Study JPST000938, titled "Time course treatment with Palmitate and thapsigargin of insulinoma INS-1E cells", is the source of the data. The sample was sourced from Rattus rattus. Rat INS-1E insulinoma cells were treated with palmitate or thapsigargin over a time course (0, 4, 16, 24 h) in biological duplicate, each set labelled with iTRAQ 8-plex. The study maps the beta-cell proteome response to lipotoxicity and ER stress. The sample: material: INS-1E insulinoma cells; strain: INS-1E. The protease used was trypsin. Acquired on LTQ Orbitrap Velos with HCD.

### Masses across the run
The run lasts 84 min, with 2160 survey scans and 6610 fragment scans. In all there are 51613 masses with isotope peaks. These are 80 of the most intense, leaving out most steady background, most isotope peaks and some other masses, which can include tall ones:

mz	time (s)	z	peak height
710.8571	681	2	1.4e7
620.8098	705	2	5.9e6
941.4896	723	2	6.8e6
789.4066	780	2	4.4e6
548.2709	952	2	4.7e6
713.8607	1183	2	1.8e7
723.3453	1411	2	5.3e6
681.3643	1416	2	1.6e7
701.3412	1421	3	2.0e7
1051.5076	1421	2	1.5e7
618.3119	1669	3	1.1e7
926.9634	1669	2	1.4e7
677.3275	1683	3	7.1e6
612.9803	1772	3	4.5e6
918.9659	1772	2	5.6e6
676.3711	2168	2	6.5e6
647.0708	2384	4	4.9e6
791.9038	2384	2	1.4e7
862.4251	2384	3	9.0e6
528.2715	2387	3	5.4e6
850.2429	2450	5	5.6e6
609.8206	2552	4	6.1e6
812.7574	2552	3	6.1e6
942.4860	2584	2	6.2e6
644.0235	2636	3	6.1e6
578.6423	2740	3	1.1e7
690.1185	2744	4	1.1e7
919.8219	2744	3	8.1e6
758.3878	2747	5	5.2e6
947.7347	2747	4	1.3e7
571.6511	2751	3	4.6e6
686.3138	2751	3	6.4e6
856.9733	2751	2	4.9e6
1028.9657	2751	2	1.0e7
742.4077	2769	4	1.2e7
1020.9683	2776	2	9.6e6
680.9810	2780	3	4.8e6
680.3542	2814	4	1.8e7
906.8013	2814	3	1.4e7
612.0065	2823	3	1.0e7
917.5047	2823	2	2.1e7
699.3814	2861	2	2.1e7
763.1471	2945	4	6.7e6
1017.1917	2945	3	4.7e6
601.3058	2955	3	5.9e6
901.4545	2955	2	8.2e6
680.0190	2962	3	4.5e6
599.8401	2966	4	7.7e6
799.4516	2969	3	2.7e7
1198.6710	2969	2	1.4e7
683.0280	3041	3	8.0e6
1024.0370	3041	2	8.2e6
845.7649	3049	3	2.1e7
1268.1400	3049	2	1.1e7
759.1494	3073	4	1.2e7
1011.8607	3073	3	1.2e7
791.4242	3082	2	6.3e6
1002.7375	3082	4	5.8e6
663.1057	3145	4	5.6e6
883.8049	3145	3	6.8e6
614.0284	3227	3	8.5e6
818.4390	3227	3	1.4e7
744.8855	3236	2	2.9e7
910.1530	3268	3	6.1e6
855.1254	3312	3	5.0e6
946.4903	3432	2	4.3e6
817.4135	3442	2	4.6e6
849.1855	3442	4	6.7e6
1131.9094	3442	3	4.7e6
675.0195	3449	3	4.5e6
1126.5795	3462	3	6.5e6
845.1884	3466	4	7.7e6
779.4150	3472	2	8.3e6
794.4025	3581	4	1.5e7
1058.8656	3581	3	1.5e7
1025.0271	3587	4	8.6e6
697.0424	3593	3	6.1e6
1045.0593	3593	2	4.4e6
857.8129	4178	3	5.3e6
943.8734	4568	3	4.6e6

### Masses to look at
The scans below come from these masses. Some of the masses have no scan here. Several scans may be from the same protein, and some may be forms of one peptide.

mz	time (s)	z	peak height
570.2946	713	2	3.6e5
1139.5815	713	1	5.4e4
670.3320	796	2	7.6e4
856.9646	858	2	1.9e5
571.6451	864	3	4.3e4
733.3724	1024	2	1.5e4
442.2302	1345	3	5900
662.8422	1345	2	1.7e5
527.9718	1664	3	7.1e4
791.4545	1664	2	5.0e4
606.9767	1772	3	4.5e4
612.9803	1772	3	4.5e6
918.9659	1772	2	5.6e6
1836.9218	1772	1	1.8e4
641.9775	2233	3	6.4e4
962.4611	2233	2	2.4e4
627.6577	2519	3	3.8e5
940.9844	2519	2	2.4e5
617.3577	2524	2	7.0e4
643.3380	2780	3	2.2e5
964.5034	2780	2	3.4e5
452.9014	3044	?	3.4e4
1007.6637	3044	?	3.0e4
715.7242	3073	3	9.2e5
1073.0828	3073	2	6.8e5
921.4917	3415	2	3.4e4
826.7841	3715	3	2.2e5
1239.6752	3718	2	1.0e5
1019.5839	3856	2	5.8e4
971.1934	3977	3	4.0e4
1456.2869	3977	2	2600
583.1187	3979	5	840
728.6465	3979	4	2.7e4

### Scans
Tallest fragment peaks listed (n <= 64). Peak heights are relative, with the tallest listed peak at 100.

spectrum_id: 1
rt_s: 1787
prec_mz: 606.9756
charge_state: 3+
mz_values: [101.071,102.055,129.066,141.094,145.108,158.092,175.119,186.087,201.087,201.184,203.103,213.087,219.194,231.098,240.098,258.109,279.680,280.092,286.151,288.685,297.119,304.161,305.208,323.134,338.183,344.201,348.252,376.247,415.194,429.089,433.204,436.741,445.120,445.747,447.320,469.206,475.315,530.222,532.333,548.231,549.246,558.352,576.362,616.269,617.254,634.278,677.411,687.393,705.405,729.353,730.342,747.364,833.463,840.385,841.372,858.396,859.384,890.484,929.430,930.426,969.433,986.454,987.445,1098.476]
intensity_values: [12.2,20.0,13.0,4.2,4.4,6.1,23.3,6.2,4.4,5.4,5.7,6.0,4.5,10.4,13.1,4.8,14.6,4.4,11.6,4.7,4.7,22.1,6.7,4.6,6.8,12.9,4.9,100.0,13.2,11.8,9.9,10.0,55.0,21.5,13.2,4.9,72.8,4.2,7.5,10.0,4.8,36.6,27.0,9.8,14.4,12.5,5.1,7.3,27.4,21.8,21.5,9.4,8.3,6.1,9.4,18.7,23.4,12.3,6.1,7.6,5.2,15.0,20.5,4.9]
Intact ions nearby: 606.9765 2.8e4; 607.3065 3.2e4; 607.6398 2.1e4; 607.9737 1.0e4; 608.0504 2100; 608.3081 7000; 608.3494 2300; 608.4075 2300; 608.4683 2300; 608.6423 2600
Candidate sequences: unknown

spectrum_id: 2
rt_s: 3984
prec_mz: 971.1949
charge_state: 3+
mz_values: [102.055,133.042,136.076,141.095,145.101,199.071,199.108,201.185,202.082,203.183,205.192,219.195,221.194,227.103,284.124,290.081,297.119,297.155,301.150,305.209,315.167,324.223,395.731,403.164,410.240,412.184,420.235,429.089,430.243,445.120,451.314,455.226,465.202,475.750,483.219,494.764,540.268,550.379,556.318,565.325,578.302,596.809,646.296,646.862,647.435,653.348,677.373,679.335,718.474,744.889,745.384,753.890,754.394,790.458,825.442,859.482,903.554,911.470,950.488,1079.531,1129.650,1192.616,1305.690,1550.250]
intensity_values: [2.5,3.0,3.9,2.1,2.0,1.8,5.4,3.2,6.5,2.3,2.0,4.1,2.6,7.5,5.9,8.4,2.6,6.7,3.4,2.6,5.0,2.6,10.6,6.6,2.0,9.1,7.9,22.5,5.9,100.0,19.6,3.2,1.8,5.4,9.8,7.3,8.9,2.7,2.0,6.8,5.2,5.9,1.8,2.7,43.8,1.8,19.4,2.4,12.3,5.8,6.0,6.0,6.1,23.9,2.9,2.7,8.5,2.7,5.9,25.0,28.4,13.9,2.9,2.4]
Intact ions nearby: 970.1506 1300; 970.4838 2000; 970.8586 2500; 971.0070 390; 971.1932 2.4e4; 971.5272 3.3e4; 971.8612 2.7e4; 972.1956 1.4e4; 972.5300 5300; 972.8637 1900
Candidate sequences:
1) [+304.2054]-DGTVLC[+57.0215]ELINSLYPEGQAPVK[+304.2054] - 99%
Protein: Transgelin-2 (Tagln2, Q5XFX0, Rattus norvegicus)
Peak labels: 451.314 (y1+); 550.379 (y2+); 647.435 (y3+); 324.223 (y3++); 718.474 (y4+); 903.554 (y6+); 1129.650 (y8+); 565.325 (y8++); 646.862 (y9++); 420.235 (b1+); 578.302 (b3+); 677.373 (b4+); 790.458 (b5+); 950.488 (b6+); 1079.531 (b7+); 1192.616 (b8+); 1305.690 (b9+); 556.318 (y8-H2O++); 199.108 (internal PE-CO); 202.082 (internal NS); 227.103 (internal PE); 284.124 (internal PEG); 290.081 (internal C[+57.0215]E); 297.155 (internal QAP); 315.167 (internal INS); 403.164 (internal LC[+57.0215]E); 412.184 (internal PEGQ); 483.219 (internal PEGQA); 102.055 (E immonium); 133.042 (C(cam) immonium); 136.076 (Y immonium); 305.209 (whole tag)

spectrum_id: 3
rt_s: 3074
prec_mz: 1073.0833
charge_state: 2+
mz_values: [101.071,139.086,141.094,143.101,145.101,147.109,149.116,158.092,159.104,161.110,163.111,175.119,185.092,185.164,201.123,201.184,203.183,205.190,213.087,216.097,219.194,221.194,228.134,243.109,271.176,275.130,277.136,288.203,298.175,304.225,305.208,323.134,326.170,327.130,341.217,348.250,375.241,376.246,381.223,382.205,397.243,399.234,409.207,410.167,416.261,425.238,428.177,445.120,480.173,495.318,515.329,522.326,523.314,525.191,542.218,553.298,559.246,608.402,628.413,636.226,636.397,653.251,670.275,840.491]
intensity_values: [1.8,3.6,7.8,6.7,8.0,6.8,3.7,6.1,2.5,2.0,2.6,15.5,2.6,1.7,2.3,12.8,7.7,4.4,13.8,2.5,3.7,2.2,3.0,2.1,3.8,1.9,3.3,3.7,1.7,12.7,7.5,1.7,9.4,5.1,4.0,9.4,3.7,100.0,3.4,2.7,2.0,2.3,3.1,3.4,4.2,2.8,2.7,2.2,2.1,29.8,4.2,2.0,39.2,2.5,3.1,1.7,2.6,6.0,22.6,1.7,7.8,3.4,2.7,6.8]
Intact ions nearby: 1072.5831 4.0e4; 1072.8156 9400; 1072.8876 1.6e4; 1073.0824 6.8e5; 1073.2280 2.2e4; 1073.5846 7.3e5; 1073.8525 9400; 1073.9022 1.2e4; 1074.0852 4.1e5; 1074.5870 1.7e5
Candidate sequences:
1) [+304.2054]-AFLPDNTNQPDIVQLR - 99%
Protein: Protein transport protein Sec31A (Sec31a, Q9Z2Q1, Rattus norvegicus)
Peak labels: 175.119 (y1+); 288.203 (y2+); 416.261 (y3+); 515.329 (y4+); 628.413 (y5+); 840.491 (y7+); 376.246 (b1+); 523.314 (b2+); 636.397 (b3+); 158.092 (y1-NH3+); 271.176 (y2-NH3+); 399.234 (y3-NH3+); 348.250 (a1+); 495.318 (a2+); 608.402 (a3+); 185.092 (internal PD-CO); 213.087 (internal PD); 216.097 (internal NT); 228.134 (internal VQ); 243.109 (internal NQ); 326.170 (internal LPD); 327.130 (internal PDN); 341.217 (internal IVQ); 425.238 (internal PDIV); 428.177 (internal PDNT); 542.218 (internal PDNTN); 553.298 (internal PDIVQ); 670.275 (internal PDNTNQ); 101.071 (Q immonium); 305.208 (whole tag)

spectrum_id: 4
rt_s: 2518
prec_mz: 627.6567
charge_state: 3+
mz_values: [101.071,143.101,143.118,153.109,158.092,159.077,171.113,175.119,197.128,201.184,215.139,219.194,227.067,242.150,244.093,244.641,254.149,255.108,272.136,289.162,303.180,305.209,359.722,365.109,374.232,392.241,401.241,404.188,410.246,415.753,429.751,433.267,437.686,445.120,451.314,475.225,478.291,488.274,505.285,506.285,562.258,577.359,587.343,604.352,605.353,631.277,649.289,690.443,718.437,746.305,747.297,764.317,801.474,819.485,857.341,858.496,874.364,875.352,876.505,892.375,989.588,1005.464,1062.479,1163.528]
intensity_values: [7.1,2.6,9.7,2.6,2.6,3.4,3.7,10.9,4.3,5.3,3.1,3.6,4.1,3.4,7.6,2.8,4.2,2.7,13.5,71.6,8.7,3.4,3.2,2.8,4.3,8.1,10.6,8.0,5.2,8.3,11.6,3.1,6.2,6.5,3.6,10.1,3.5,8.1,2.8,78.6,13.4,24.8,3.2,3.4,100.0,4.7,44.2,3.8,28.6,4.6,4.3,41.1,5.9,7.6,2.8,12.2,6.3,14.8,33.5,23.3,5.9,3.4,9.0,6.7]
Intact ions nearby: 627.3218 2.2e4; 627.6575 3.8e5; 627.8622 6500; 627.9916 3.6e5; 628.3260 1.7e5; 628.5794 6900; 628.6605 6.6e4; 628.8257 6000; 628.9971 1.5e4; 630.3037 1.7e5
Candidate sequences:
1) [+304.2054]-SNVLTGLQDSSADNR - 99%
Protein: Chromobox 4 (Cbx4, A0A8I6ACN6, Rattus norvegicus)
Peak labels: 175.119 (y1+); 289.162 (y2+); 404.188 (y3+); 475.225 (y4+); 562.258 (y5+); 649.289 (y6+); 764.317 (y7+); 892.375 (y8+); 1005.464 (y9+); 1062.479 (y10+); 1163.528 (y11+); 392.241 (b1+); 506.285 (b2+); 605.353 (b3+); 718.437 (b4+); 819.485 (b5+); 876.505 (b6+); 989.588 (b7+); 158.092 (y1-NH3+); 272.136 (y2-NH3+); 631.277 (y6-H2O+); 746.305 (y7-H2O+); 747.297 (y7-NH3+); 874.364 (y8-H2O+); 875.352 (y8-NH3+); 437.686 (y8-H2O++); 488.274 (b2-H2O+); 587.343 (b3-H2O+); 801.474 (b5-H2O+); 858.496 (b6-H2O+); 478.291 (a2+); 577.359 (a3+); 690.443 (a4+); 143.118 (internal GL-CO); 159.077 (internal TG); 171.113 (internal GL); 197.128 (internal LT-H2O); 215.139 (internal LT); 242.150 (internal LQ); 244.093 (internal QD); 101.071 (Q immonium); 305.209 (whole tag)

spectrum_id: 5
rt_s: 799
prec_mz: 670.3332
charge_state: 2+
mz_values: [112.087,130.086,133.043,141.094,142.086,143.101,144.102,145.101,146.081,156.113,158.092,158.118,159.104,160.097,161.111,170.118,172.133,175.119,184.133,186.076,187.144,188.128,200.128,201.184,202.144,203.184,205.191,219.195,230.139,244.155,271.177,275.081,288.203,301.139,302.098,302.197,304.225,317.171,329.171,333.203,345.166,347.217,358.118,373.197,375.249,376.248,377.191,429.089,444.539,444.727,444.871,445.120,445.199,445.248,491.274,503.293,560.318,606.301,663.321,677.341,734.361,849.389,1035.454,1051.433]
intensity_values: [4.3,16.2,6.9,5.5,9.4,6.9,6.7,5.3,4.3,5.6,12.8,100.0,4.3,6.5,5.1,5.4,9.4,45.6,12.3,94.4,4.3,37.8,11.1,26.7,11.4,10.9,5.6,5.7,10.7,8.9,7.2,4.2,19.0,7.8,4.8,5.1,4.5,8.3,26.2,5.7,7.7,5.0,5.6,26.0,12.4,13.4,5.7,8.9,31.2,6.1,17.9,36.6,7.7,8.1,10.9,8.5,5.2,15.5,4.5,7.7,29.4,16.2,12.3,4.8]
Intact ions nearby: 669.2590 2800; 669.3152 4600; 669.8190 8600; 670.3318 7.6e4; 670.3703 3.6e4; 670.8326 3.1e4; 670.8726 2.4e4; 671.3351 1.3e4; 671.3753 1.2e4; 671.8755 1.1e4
Candidate sequences:
1) [+304.2054]-ADDAC[+57.0215]GGTLR - 99%
Protein: CUB and Sushi multiple domains 2 (Csmd2, A0ABK0LJ80, Rattus norvegicus)
Peak labels: 175.119 (y1+); 288.203 (y2+); 503.293 (y5+); 663.321 (y6+); 734.361 (y7+); 849.389 (y8+); 376.248 (b1+); 491.274 (b2+); 606.301 (b3+); 677.341 (b4+); 158.092 (y1-NH3+); 271.177 (y2-NH3+); 275.081 (internal C[+57.0215]GG); 302.098 (internal DDA); 112.087 (R-NH3 immonium); 133.043 (C(cam) immonium)

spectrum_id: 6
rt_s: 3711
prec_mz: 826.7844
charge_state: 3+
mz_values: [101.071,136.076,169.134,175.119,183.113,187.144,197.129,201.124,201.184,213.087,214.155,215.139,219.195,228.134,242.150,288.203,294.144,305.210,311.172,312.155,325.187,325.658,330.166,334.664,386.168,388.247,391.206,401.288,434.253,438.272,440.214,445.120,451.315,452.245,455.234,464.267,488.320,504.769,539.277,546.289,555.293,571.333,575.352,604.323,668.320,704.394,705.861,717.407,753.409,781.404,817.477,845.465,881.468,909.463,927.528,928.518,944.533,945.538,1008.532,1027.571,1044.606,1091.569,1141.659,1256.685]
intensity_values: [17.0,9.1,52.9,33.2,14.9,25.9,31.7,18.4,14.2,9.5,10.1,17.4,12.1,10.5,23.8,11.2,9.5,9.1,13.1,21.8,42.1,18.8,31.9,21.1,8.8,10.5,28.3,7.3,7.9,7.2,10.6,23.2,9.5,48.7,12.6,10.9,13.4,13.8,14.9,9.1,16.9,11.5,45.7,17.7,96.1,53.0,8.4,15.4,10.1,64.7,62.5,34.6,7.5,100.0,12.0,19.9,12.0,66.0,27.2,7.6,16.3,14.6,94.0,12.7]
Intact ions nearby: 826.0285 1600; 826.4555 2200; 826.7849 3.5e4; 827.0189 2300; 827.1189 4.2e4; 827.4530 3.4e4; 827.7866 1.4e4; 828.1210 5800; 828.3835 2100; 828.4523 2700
Candidate sequences:
1) [+304.2054]-M[+15.9949]SELQVTLDPVQLESSLLR - 99%
Protein: Microtubule-actin cross-linking factor 1 (Macf1, D3ZHV2, Rattus norvegicus)
Peak labels: 175.119 (y1+); 288.203 (y2+); 401.288 (y3+); 488.320 (y4+); 575.352 (y5+); 704.394 (y6+); 817.477 (y7+); 945.538 (y8+); 1044.606 (y9+); 1141.659 (y10+); 571.333 (y10++); 1256.685 (y11+); 452.245 (b1+); 539.277 (b2+); 668.320 (b3+); 781.404 (b4+); 909.463 (b5+); 1008.532 (b6+); 927.528 (y8-H2O+); 928.518 (y8-NH3+); 464.267 (y8-H2O++); 1027.571 (y9-NH3+); 604.323 (b3-CH4SO+); 717.407 (b4-CH4SO+); 845.465 (b5-CH4SO+); 944.533 (b6-CH4SO+); 1091.569 (b7-H2O+); 753.409 (a4+); 881.468 (a5+); 169.134 (internal PV-CO); 183.113 (internal VT-H2O); 187.144 (internal TL-CO); 197.129 (internal PV); 201.124 (internal VT); 213.087 (internal DP); 214.155 (internal LQ-CO); 215.139 (internal TL); 228.134 (internal QV); 242.150 (internal LQ); 312.155 (internal DPV); 325.187 (internal PVQ); 330.166 (internal SEL); 438.272 (internal PVQL); 440.214 (internal DPVQ); 101.071 (Q immonium); 305.210 (whole tag)

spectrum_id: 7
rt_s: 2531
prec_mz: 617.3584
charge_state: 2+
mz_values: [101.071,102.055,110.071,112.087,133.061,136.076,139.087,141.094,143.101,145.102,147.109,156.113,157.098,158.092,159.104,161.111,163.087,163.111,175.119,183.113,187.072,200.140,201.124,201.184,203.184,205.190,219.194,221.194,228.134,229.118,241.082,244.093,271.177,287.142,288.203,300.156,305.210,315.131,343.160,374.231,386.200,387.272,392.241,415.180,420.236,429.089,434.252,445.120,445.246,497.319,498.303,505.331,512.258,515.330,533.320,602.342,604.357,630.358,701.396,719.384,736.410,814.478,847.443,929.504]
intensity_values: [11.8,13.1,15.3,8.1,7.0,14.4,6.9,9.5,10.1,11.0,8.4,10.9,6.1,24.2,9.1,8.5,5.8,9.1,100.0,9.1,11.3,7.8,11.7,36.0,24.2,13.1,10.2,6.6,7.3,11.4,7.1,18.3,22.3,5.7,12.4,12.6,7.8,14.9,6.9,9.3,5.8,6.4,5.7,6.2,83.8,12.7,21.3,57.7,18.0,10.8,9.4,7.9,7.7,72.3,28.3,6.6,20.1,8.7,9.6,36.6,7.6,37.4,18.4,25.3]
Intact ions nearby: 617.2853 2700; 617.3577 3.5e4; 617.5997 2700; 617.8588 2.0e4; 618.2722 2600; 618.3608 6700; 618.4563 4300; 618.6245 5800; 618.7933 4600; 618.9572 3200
Candidate sequences:
1) [+304.2054]-DLADQVLR - 99%
Protein: Rho guanine nucleotide exchange factor 37 (Arhgef37, A1IGU3, Rattus norvegicus)
Peak labels: 175.119 (y1+); 288.203 (y2+); 387.272 (y3+); 515.330 (y4+); 630.358 (y5+); 701.396 (y6+); 814.478 (y7+); 420.236 (b1+); 533.320 (b2+); 604.357 (b3+); 719.384 (b4+); 847.443 (b5+); 158.092 (y1-NH3+); 271.177 (y2-NH3+); 497.319 (y4-H2O+); 498.303 (y4-NH3+); 392.241 (a1+); 505.331 (a2+); 187.072 (internal AD); 200.140 (internal QV-CO); 228.134 (internal QV); 244.093 (internal DQ); 300.156 (internal LAD); 315.131 (internal ADQ); 343.160 (internal DQV); 101.071 (Q immonium); 112.087 (R-NH3 immonium); 305.210 (whole tag)

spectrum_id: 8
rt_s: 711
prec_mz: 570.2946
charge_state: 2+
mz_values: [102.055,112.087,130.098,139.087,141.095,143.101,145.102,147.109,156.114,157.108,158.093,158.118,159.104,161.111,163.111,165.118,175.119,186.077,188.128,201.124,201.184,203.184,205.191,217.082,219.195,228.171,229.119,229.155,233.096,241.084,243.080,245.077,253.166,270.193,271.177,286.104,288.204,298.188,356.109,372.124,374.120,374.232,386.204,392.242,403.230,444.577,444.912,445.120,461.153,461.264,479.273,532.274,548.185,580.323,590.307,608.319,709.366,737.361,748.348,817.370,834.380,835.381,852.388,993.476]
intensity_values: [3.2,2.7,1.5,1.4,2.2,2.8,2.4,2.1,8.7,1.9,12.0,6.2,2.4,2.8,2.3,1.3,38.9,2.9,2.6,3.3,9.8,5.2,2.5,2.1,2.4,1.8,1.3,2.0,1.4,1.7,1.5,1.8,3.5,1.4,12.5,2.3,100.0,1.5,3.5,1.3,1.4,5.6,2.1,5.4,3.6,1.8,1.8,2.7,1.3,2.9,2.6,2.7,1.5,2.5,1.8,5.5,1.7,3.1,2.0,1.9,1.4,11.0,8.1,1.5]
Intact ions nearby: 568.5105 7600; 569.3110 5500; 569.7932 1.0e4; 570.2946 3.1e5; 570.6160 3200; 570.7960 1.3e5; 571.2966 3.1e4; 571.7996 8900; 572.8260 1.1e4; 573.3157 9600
Candidate sequences:
1) [+304.2054]-SSEEDLR - 99%
Protein: MAP kinase-activating death domain protein (Madd, O08873, Rattus norvegicus)
Peak labels: 175.119 (y1+); 288.204 (y2+); 403.230 (y3+); 532.274 (y4+); 748.348 (y6+); 392.242 (b1+); 479.273 (b2+); 608.319 (b3+); 737.361 (b4+); 852.388 (b5+); 157.108 (y1-H2O+); 158.093 (y1-NH3+); 270.193 (y2-H2O+); 271.177 (y2-NH3+); 386.204 (y3-NH3+); 461.264 (b2-H2O+); 590.307 (b3-H2O+); 834.380 (b5-H2O+); 580.323 (a3+); 709.366 (a4+); 201.124 (internal DL-CO); 217.082 (internal SE); 229.119 (internal DL); 245.077 (internal ED); 356.109 (internal EED-H2O); 374.120 (internal EED); 461.153 (internal SEED); 102.055 (E immonium); 112.087 (R-NH3 immonium)

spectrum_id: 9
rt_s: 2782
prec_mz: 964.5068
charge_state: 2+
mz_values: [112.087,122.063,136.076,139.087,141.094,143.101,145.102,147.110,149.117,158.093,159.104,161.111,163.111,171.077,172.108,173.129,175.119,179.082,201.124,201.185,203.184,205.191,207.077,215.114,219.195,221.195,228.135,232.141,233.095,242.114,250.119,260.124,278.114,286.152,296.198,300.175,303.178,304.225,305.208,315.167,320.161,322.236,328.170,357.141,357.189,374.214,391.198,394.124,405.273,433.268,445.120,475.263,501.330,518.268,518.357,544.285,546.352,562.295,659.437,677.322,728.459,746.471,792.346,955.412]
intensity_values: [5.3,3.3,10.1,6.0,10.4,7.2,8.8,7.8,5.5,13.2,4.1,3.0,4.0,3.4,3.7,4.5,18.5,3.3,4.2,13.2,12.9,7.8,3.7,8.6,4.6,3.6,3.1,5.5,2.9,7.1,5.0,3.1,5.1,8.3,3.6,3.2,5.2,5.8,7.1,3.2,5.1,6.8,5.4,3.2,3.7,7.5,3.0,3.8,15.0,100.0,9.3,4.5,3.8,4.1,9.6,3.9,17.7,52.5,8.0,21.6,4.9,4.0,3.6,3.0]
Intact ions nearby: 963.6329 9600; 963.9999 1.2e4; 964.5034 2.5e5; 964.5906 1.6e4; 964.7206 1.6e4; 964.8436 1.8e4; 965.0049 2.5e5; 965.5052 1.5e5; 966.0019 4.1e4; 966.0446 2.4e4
Candidate sequences:
1) [+304.2054]-QILSLNYDDSTAAGR - 99%
Protein: WASH complex subunit 5 (Washc5, A0A8I6AFP0, Rattus norvegicus)
Peak labels: 175.119 (y1+); 232.141 (y2+); 303.178 (y3+); 374.214 (y4+); 475.263 (y5+); 562.295 (y6+); 677.322 (y7+); 792.346 (y8+); 955.412 (y9+); 433.268 (b1+); 546.352 (b2+); 659.437 (b3+); 746.471 (b4+); 158.093 (y1-NH3+); 215.114 (y2-NH3+); 286.152 (y3-NH3+); 357.189 (y4-NH3+); 544.285 (y6-H2O+); 728.459 (b4-H2O+); 405.273 (a1+); 518.357 (a2+); 173.129 (internal LS-CO); 201.124 (internal LS); 228.135 (internal LN); 242.114 (internal STA-H2O); 250.119 (internal NY-CO); 260.124 (internal STA); 278.114 (internal NY); 315.167 (internal SLN); 391.198 (internal LNY); 394.124 (internal YDD); 112.087 (R-NH3 immonium); 136.076 (Y immonium); 305.208 (whole tag)

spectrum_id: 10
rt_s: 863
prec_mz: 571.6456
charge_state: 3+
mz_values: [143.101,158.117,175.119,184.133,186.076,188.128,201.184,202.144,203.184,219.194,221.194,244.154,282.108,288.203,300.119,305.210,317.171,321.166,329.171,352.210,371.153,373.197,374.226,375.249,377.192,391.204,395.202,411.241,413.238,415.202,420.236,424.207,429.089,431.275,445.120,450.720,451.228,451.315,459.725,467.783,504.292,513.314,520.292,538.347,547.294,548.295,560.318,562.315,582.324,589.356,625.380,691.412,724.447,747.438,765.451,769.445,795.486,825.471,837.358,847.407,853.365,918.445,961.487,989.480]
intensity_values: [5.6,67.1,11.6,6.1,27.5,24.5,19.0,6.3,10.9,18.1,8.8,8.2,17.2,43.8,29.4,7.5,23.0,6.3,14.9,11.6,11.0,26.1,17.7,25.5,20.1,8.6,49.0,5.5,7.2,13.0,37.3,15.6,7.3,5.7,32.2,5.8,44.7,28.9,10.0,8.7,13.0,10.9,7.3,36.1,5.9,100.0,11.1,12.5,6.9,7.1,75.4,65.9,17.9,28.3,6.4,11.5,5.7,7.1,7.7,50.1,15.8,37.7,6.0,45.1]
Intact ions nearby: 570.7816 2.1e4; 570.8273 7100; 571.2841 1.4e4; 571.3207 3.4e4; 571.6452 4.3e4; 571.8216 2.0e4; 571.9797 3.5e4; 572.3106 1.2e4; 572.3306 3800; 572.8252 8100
Candidate sequences:
1) [+304.2054]-DQPSDAAVSSK[+304.2054] - 99%
Protein: Mitogen-activated protein kinase 9 (Mapk9, P49186, Rattus norvegicus)
Peak labels: 451.315 (y1+); 538.347 (y2+); 625.380 (y3+); 724.447 (y4+); 795.486 (y5+); 420.236 (b1+); 548.295 (b2+); 847.407 (b5+); 918.445 (b6+); 989.480 (b7+); 961.487 (a7+); 282.108 (internal PSD-H2O); 300.119 (internal PSD); 371.153 (internal PSDA); 305.210 (whole tag)

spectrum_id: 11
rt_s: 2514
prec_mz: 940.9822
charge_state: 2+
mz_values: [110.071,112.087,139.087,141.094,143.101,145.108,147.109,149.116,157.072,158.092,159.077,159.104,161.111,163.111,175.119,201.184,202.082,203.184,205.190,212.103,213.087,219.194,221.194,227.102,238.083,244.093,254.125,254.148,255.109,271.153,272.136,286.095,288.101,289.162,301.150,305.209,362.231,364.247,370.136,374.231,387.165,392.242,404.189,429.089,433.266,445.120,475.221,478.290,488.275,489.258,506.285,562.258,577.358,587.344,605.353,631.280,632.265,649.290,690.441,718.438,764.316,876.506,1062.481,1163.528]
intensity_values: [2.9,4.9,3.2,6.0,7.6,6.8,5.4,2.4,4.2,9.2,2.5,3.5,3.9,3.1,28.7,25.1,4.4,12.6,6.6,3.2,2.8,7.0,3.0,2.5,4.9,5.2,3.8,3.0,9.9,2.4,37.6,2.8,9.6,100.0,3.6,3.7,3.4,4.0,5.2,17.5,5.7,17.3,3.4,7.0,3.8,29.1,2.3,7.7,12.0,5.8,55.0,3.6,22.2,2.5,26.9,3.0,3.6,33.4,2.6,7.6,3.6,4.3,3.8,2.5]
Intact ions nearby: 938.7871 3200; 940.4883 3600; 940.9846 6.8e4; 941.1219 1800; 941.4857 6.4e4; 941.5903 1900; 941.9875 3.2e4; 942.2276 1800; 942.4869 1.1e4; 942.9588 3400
Same neutral mass as scan 4, at another charge and at about the same time. The peaks in common include scan 4's y2+, y3+, y4+, y5+, y6+, y7+, y10+ and y11+.
Candidate sequences:
1) [+304.2054]-SNVLTGLQDSSADNR - 99%
Protein: Chromobox 4 (Cbx4, A0A8I6ACN6, Rattus norvegicus)
Peak labels: 175.119 (y1+); 289.162 (y2+); 404.189 (y3+); 475.221 (y4+); 562.258 (y5+); 649.290 (y6+); 764.316 (y7+); 1062.481 (y10+); 1163.528 (y11+); 392.242 (b1+); 506.285 (b2+); 605.353 (b3+); 718.438 (b4+); 876.506 (b6+); 158.092 (y1-NH3+); 271.153 (y2-H2O+); 272.136 (y2-NH3+); 387.165 (y3-NH3+); 631.280 (y6-H2O+); 632.265 (y6-NH3+); 488.275 (b2-H2O+); 489.258 (b2-NH3+); 587.344 (b3-H2O+); 364.247 (a1+); 478.290 (a2+); 577.358 (a3+); 690.441 (a4+); 159.077 (internal TG); 244.093 (internal QD); 112.087 (R-NH3 immonium); 305.209 (whole tag)

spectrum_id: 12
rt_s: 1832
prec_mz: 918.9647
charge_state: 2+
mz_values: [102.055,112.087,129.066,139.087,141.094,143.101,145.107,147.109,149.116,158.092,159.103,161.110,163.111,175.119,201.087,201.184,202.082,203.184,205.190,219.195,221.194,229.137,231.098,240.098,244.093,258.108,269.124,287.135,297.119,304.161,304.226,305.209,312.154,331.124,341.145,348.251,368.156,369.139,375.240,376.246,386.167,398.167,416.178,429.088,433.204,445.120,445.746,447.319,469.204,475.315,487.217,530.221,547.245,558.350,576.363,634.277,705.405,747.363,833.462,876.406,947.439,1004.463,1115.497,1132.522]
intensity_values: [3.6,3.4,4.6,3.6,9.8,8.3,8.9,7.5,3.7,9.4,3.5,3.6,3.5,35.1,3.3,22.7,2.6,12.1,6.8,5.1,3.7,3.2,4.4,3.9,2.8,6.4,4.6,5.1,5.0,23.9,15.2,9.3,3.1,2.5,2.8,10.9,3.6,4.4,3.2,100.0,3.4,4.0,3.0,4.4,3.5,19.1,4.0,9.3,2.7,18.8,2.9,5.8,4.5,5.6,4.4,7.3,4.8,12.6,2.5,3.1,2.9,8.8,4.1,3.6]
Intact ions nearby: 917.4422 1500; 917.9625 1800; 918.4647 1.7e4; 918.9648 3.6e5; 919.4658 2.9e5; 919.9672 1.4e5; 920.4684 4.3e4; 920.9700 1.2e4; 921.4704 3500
Candidate sequences:
1) [+304.2054]-AVTEQGAELSNEER - 99%
Protein: 14-3-3 protein theta (Ywhaq, P68255, Rattus norvegicus)
Peak labels: 175.119 (y1+); 304.161 (y2+); 433.204 (y3+); 547.245 (y4+); 634.277 (y5+); 747.363 (y6+); 876.406 (y7+); 947.439 (y8+); 1004.463 (y9+); 1132.522 (y10+); 376.246 (b1+); 475.315 (b2+); 576.363 (b3+); 705.405 (b4+); 833.462 (b5+); 158.092 (y1-NH3+); 287.135 (y2-NH3+); 416.178 (y3-NH3+); 530.221 (y4-NH3+); 1115.497 (y10-NH3+); 558.350 (b3-H2O+); 348.251 (a1+); 447.319 (a2+); 129.066 (internal GA); 201.087 (internal AE); 202.082 (internal SN); 231.098 (internal TE); 240.098 (internal EQ-H2O); 244.093 (internal NE); 258.108 (internal EQ); 331.124 (internal SNE); 386.167 (internal EQGA); 102.055 (E immonium); 112.087 (R-NH3 immonium); 305.209 (whole tag)

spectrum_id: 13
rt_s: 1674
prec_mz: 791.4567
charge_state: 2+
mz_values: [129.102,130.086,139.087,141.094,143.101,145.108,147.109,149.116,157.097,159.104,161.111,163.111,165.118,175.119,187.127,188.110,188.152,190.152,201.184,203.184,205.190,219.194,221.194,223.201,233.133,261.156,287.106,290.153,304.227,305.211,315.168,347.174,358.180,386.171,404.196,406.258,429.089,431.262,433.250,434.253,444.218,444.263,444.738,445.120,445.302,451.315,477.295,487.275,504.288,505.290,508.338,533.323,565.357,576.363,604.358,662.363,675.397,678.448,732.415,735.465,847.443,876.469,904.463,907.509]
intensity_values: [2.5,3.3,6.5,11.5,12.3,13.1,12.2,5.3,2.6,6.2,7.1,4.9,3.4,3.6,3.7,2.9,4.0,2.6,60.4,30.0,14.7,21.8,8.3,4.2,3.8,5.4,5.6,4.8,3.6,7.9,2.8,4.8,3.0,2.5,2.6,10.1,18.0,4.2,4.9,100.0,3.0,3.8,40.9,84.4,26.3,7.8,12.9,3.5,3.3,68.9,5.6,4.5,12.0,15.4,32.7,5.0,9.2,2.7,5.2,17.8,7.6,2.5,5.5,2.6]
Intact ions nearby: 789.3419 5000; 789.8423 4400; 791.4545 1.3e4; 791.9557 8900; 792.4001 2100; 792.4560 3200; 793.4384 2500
Candidate sequences:
1) [+304.2054]-EAVAGN[+0.9840]GIGGK[+304.2054] - 99%
Protein: Chromobox 4 (Cbx4, A0A8I6ACN6, Rattus norvegicus)
Peak labels: 451.315 (y1+); 508.338 (y2+); 565.357 (y3+); 678.448 (y4+); 735.465 (y5+); 907.509 (y7+); 434.253 (b1+); 505.290 (b2+); 604.358 (b3+); 675.397 (b4+); 732.415 (b5+); 847.443 (b6+); 904.463 (b7+); 487.275 (b2-H2O+); 406.258 (a1+); 477.295 (a2+); 576.363 (a3+); 876.469 (a7+); 305.211 (whole tag)

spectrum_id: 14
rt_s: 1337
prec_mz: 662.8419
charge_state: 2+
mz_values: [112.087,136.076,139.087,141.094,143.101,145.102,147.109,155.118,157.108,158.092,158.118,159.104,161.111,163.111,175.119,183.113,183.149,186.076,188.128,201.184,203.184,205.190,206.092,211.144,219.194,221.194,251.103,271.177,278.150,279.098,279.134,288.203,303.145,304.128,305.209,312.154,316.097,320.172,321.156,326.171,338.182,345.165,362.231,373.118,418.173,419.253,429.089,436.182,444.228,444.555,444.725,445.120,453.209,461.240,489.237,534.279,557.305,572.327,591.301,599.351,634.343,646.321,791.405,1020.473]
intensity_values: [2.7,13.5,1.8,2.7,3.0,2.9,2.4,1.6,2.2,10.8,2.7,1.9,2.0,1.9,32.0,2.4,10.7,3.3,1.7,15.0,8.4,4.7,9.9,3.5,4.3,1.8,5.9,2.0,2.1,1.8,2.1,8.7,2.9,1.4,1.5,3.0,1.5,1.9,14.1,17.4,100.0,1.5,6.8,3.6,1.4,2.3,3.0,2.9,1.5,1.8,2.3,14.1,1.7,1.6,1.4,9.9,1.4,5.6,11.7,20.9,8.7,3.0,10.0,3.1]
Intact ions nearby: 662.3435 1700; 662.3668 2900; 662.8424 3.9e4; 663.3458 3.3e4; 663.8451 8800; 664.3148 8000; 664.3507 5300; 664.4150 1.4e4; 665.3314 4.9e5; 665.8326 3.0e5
Candidate sequences:
1) [+304.2054]-GGDGAPIDYR - 99%
Protein: RNA binding motif protein 6 (Rbm6, A0A8I6A326, Rattus norvegicus)
Peak labels: 175.119 (y1+); 338.182 (y2+); 453.209 (y3+); 791.405 (y7+); 362.231 (b1+); 419.253 (b2+); 534.279 (b3+); 591.301 (b4+); 157.108 (y1-H2O+); 158.092 (y1-NH3+); 320.172 (y2-H2O+); 321.156 (y2-NH3+); 436.182 (y3-NH3+); 646.321 (y5-NH3+); 183.149 (internal PI-CO); 211.144 (internal PI); 251.103 (internal DY-CO); 279.098 (internal DY); 326.171 (internal PID); 489.237 (internal PIDY); 112.087 (R-NH3 immonium); 136.076 (Y immonium); 305.209 (whole tag)

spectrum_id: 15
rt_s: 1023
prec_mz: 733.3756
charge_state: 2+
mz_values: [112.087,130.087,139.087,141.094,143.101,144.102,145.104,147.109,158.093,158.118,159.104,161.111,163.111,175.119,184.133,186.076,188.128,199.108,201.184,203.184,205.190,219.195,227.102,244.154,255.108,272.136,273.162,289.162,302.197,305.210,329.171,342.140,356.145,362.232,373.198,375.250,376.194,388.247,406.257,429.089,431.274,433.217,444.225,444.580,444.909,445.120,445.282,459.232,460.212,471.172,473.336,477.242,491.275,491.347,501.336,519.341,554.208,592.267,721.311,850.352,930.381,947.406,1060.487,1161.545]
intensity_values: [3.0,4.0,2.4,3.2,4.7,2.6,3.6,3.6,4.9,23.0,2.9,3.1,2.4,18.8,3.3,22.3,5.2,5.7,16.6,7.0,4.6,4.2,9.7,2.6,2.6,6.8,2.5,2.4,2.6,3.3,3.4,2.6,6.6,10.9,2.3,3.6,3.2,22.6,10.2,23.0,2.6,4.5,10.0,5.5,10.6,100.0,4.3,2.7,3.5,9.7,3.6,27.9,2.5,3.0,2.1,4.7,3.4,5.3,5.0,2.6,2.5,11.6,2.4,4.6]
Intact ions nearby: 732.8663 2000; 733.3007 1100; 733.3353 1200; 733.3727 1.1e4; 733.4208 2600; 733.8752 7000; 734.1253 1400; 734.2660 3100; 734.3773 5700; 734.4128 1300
Candidate sequences:
1) [+304.2054]-TLPEEDTSNR - 99%
Protein: F-box only protein 6 (Fbxo6, Q923V4, Rattus norvegicus)
Peak labels: 175.119 (y1+); 289.162 (y2+); 376.194 (y3+); 477.242 (y4+); 592.267 (y5+); 721.311 (y6+); 850.352 (y7+); 947.406 (y8+); 1060.487 (y9+); 406.257 (b1+); 519.341 (b2+); 158.093 (y1-NH3+); 272.136 (y2-NH3+); 459.232 (y4-H2O+); 460.212 (y4-NH3+); 930.381 (y8-NH3+); 501.336 (b2-H2O+); 491.347 (a2+); 356.145 (internal PEE); 471.172 (internal PEED); 112.087 (R-NH3 immonium); 305.210 (whole tag)

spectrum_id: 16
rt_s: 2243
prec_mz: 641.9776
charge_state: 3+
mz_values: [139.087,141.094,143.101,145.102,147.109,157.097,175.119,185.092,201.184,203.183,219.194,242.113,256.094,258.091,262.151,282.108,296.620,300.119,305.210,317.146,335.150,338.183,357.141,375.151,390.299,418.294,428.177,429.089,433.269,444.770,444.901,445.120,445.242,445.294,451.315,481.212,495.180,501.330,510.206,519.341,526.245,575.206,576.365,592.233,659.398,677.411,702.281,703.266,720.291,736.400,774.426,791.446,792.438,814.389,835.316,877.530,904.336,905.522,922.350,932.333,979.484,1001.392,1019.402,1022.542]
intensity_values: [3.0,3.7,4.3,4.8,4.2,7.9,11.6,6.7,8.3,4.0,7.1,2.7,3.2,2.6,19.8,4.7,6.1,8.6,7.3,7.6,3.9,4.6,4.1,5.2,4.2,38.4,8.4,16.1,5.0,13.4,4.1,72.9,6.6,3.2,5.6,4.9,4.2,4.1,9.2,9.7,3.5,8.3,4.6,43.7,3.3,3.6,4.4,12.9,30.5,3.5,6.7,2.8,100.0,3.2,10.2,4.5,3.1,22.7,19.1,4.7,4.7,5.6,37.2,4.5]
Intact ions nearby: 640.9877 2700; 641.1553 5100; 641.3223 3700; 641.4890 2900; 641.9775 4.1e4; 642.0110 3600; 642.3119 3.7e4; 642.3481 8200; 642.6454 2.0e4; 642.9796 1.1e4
Candidate sequences:
1) [+304.2054]-LTGTDIPSDQPC[+57.0215]C[+57.0215]R - 99%
Protein: Endophilin-A3 (Sh3gl3, O35180, Rattus norvegicus)
Peak labels: 175.119 (y1+); 335.150 (y2+); 495.180 (y3+); 592.233 (y4+); 296.620 (y4++); 720.291 (y5+); 835.316 (y6+); 922.350 (y7+); 1019.402 (y8+); 510.206 (y8++); 418.294 (b1+); 519.341 (b2+); 576.365 (b3+); 677.411 (b4+); 792.438 (b5+); 905.522 (b6+); 575.206 (y4-NH3+); 703.266 (y5-NH3+); 904.336 (y7-H2O+); 1001.392 (y8-H2O+); 501.330 (b2-H2O+); 659.398 (b4-H2O+); 774.426 (b5-H2O+); 390.299 (a1+); 877.530 (a6+); 157.097 (internal PS-CO); 185.092 (internal PS); 258.091 (internal PC[+57.0215]); 282.108 (internal PSD-H2O); 300.119 (internal PSD); 375.151 (internal TGTD); 428.177 (internal PSDQ); 305.210 (whole tag)

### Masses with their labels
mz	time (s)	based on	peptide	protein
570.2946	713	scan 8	[+304.2054]-SSEEDLR	Madd
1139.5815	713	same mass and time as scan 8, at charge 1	[+304.2054]-SSEEDLR	Madd
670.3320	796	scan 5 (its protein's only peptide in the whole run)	[+304.2054]-ADDAC[+57.0215]GGTLR	Csmd2 (rests on one peptide)
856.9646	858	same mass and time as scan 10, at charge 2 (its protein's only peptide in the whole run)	[+304.2054]-DQPSDAAVSSK[+304.2054]	Mapk9 (rests on one peptide)
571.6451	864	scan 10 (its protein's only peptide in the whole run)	[+304.2054]-DQPSDAAVSSK[+304.2054]	Mapk9 (rests on one peptide)
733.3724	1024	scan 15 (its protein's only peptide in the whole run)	[+304.2054]-TLPEEDTSNR	Fbxo6 (rests on one peptide)
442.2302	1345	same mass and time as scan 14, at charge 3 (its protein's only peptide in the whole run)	[+304.2054]-GGDGAPIDYR	Rbm6 (rests on one peptide)
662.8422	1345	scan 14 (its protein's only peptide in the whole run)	[+304.2054]-GGDGAPIDYR	Rbm6 (rests on one peptide)
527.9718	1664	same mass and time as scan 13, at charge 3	[+304.2054]-EAVAGN[+0.9840]GIGGK[+304.2054]	Cbx4
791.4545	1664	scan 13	[+304.2054]-EAVAGN[+0.9840]GIGGK[+304.2054]	Cbx4
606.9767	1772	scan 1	unlabelled	-
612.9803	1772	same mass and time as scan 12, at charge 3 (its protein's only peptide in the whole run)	[+304.2054]-AVTEQGAELSNEER	Ywhaq (rests on one peptide)
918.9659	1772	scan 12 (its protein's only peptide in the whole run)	[+304.2054]-AVTEQGAELSNEER	Ywhaq (rests on one peptide)
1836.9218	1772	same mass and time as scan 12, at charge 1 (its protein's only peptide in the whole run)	[+304.2054]-AVTEQGAELSNEER	Ywhaq (rests on one peptide)
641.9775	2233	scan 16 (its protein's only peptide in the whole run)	[+304.2054]-LTGTDIPSDQPC[+57.0215]C[+57.0215]R	Sh3gl3 (rests on one peptide)
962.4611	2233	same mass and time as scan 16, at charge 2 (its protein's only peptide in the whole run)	[+304.2054]-LTGTDIPSDQPC[+57.0215]C[+57.0215]R	Sh3gl3 (rests on one peptide)
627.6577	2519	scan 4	[+304.2054]-SNVLTGLQDSSADNR	Cbx4
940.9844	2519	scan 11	[+304.2054]-SNVLTGLQDSSADNR	Cbx4
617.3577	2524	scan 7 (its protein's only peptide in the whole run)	[+304.2054]-DLADQVLR	Arhgef37 (rests on one peptide)
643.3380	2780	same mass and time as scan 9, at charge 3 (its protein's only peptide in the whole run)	[+304.2054]-QILSLNYDDSTAAGR	Washc5 (rests on one peptide)
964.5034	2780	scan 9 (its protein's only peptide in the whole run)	[+304.2054]-QILSLNYDDSTAAGR	Washc5 (rests on one peptide)
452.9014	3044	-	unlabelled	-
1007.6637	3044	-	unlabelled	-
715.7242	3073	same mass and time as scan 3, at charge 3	[+304.2054]-AFLPDNTNQPDIVQLR	Sec31a
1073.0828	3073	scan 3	[+304.2054]-AFLPDNTNQPDIVQLR	Sec31a
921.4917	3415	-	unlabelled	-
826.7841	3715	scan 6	[+304.2054]-M[+15.9949]SELQVTLDPVQLESSLLR	Macf1
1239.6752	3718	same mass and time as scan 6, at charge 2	[+304.2054]-M[+15.9949]SELQVTLDPVQLESSLLR	Macf1
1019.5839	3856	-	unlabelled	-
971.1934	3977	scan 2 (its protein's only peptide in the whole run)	[+304.2054]-DGTVLC[+57.0215]ELINSLYPEGQAPVK[+304.2054]	Tagln2 (rests on one peptide)
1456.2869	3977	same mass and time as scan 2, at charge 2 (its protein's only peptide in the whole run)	[+304.2054]-DGTVLC[+57.0215]ELINSLYPEGQAPVK[+304.2054]	Tagln2 (rests on one peptide)
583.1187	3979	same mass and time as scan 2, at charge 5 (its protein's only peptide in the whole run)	[+304.2054]-DGTVLC[+57.0215]ELINSLYPEGQAPVK[+304.2054]	Tagln2 (rests on one peptide)
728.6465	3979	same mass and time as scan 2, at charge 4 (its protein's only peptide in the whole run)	[+304.2054]-DGTVLC[+57.0215]ELINSLYPEGQAPVK[+304.2054]	Tagln2 (rests on one peptide)

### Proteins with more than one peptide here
- Scans 4, 11 and 13: 2 peptides of Chromobox 4 (Cbx4, A0A8I6ACN6, Rattus norvegicus). These scans cover residues 90-104 and 239-249 of its 551 residues.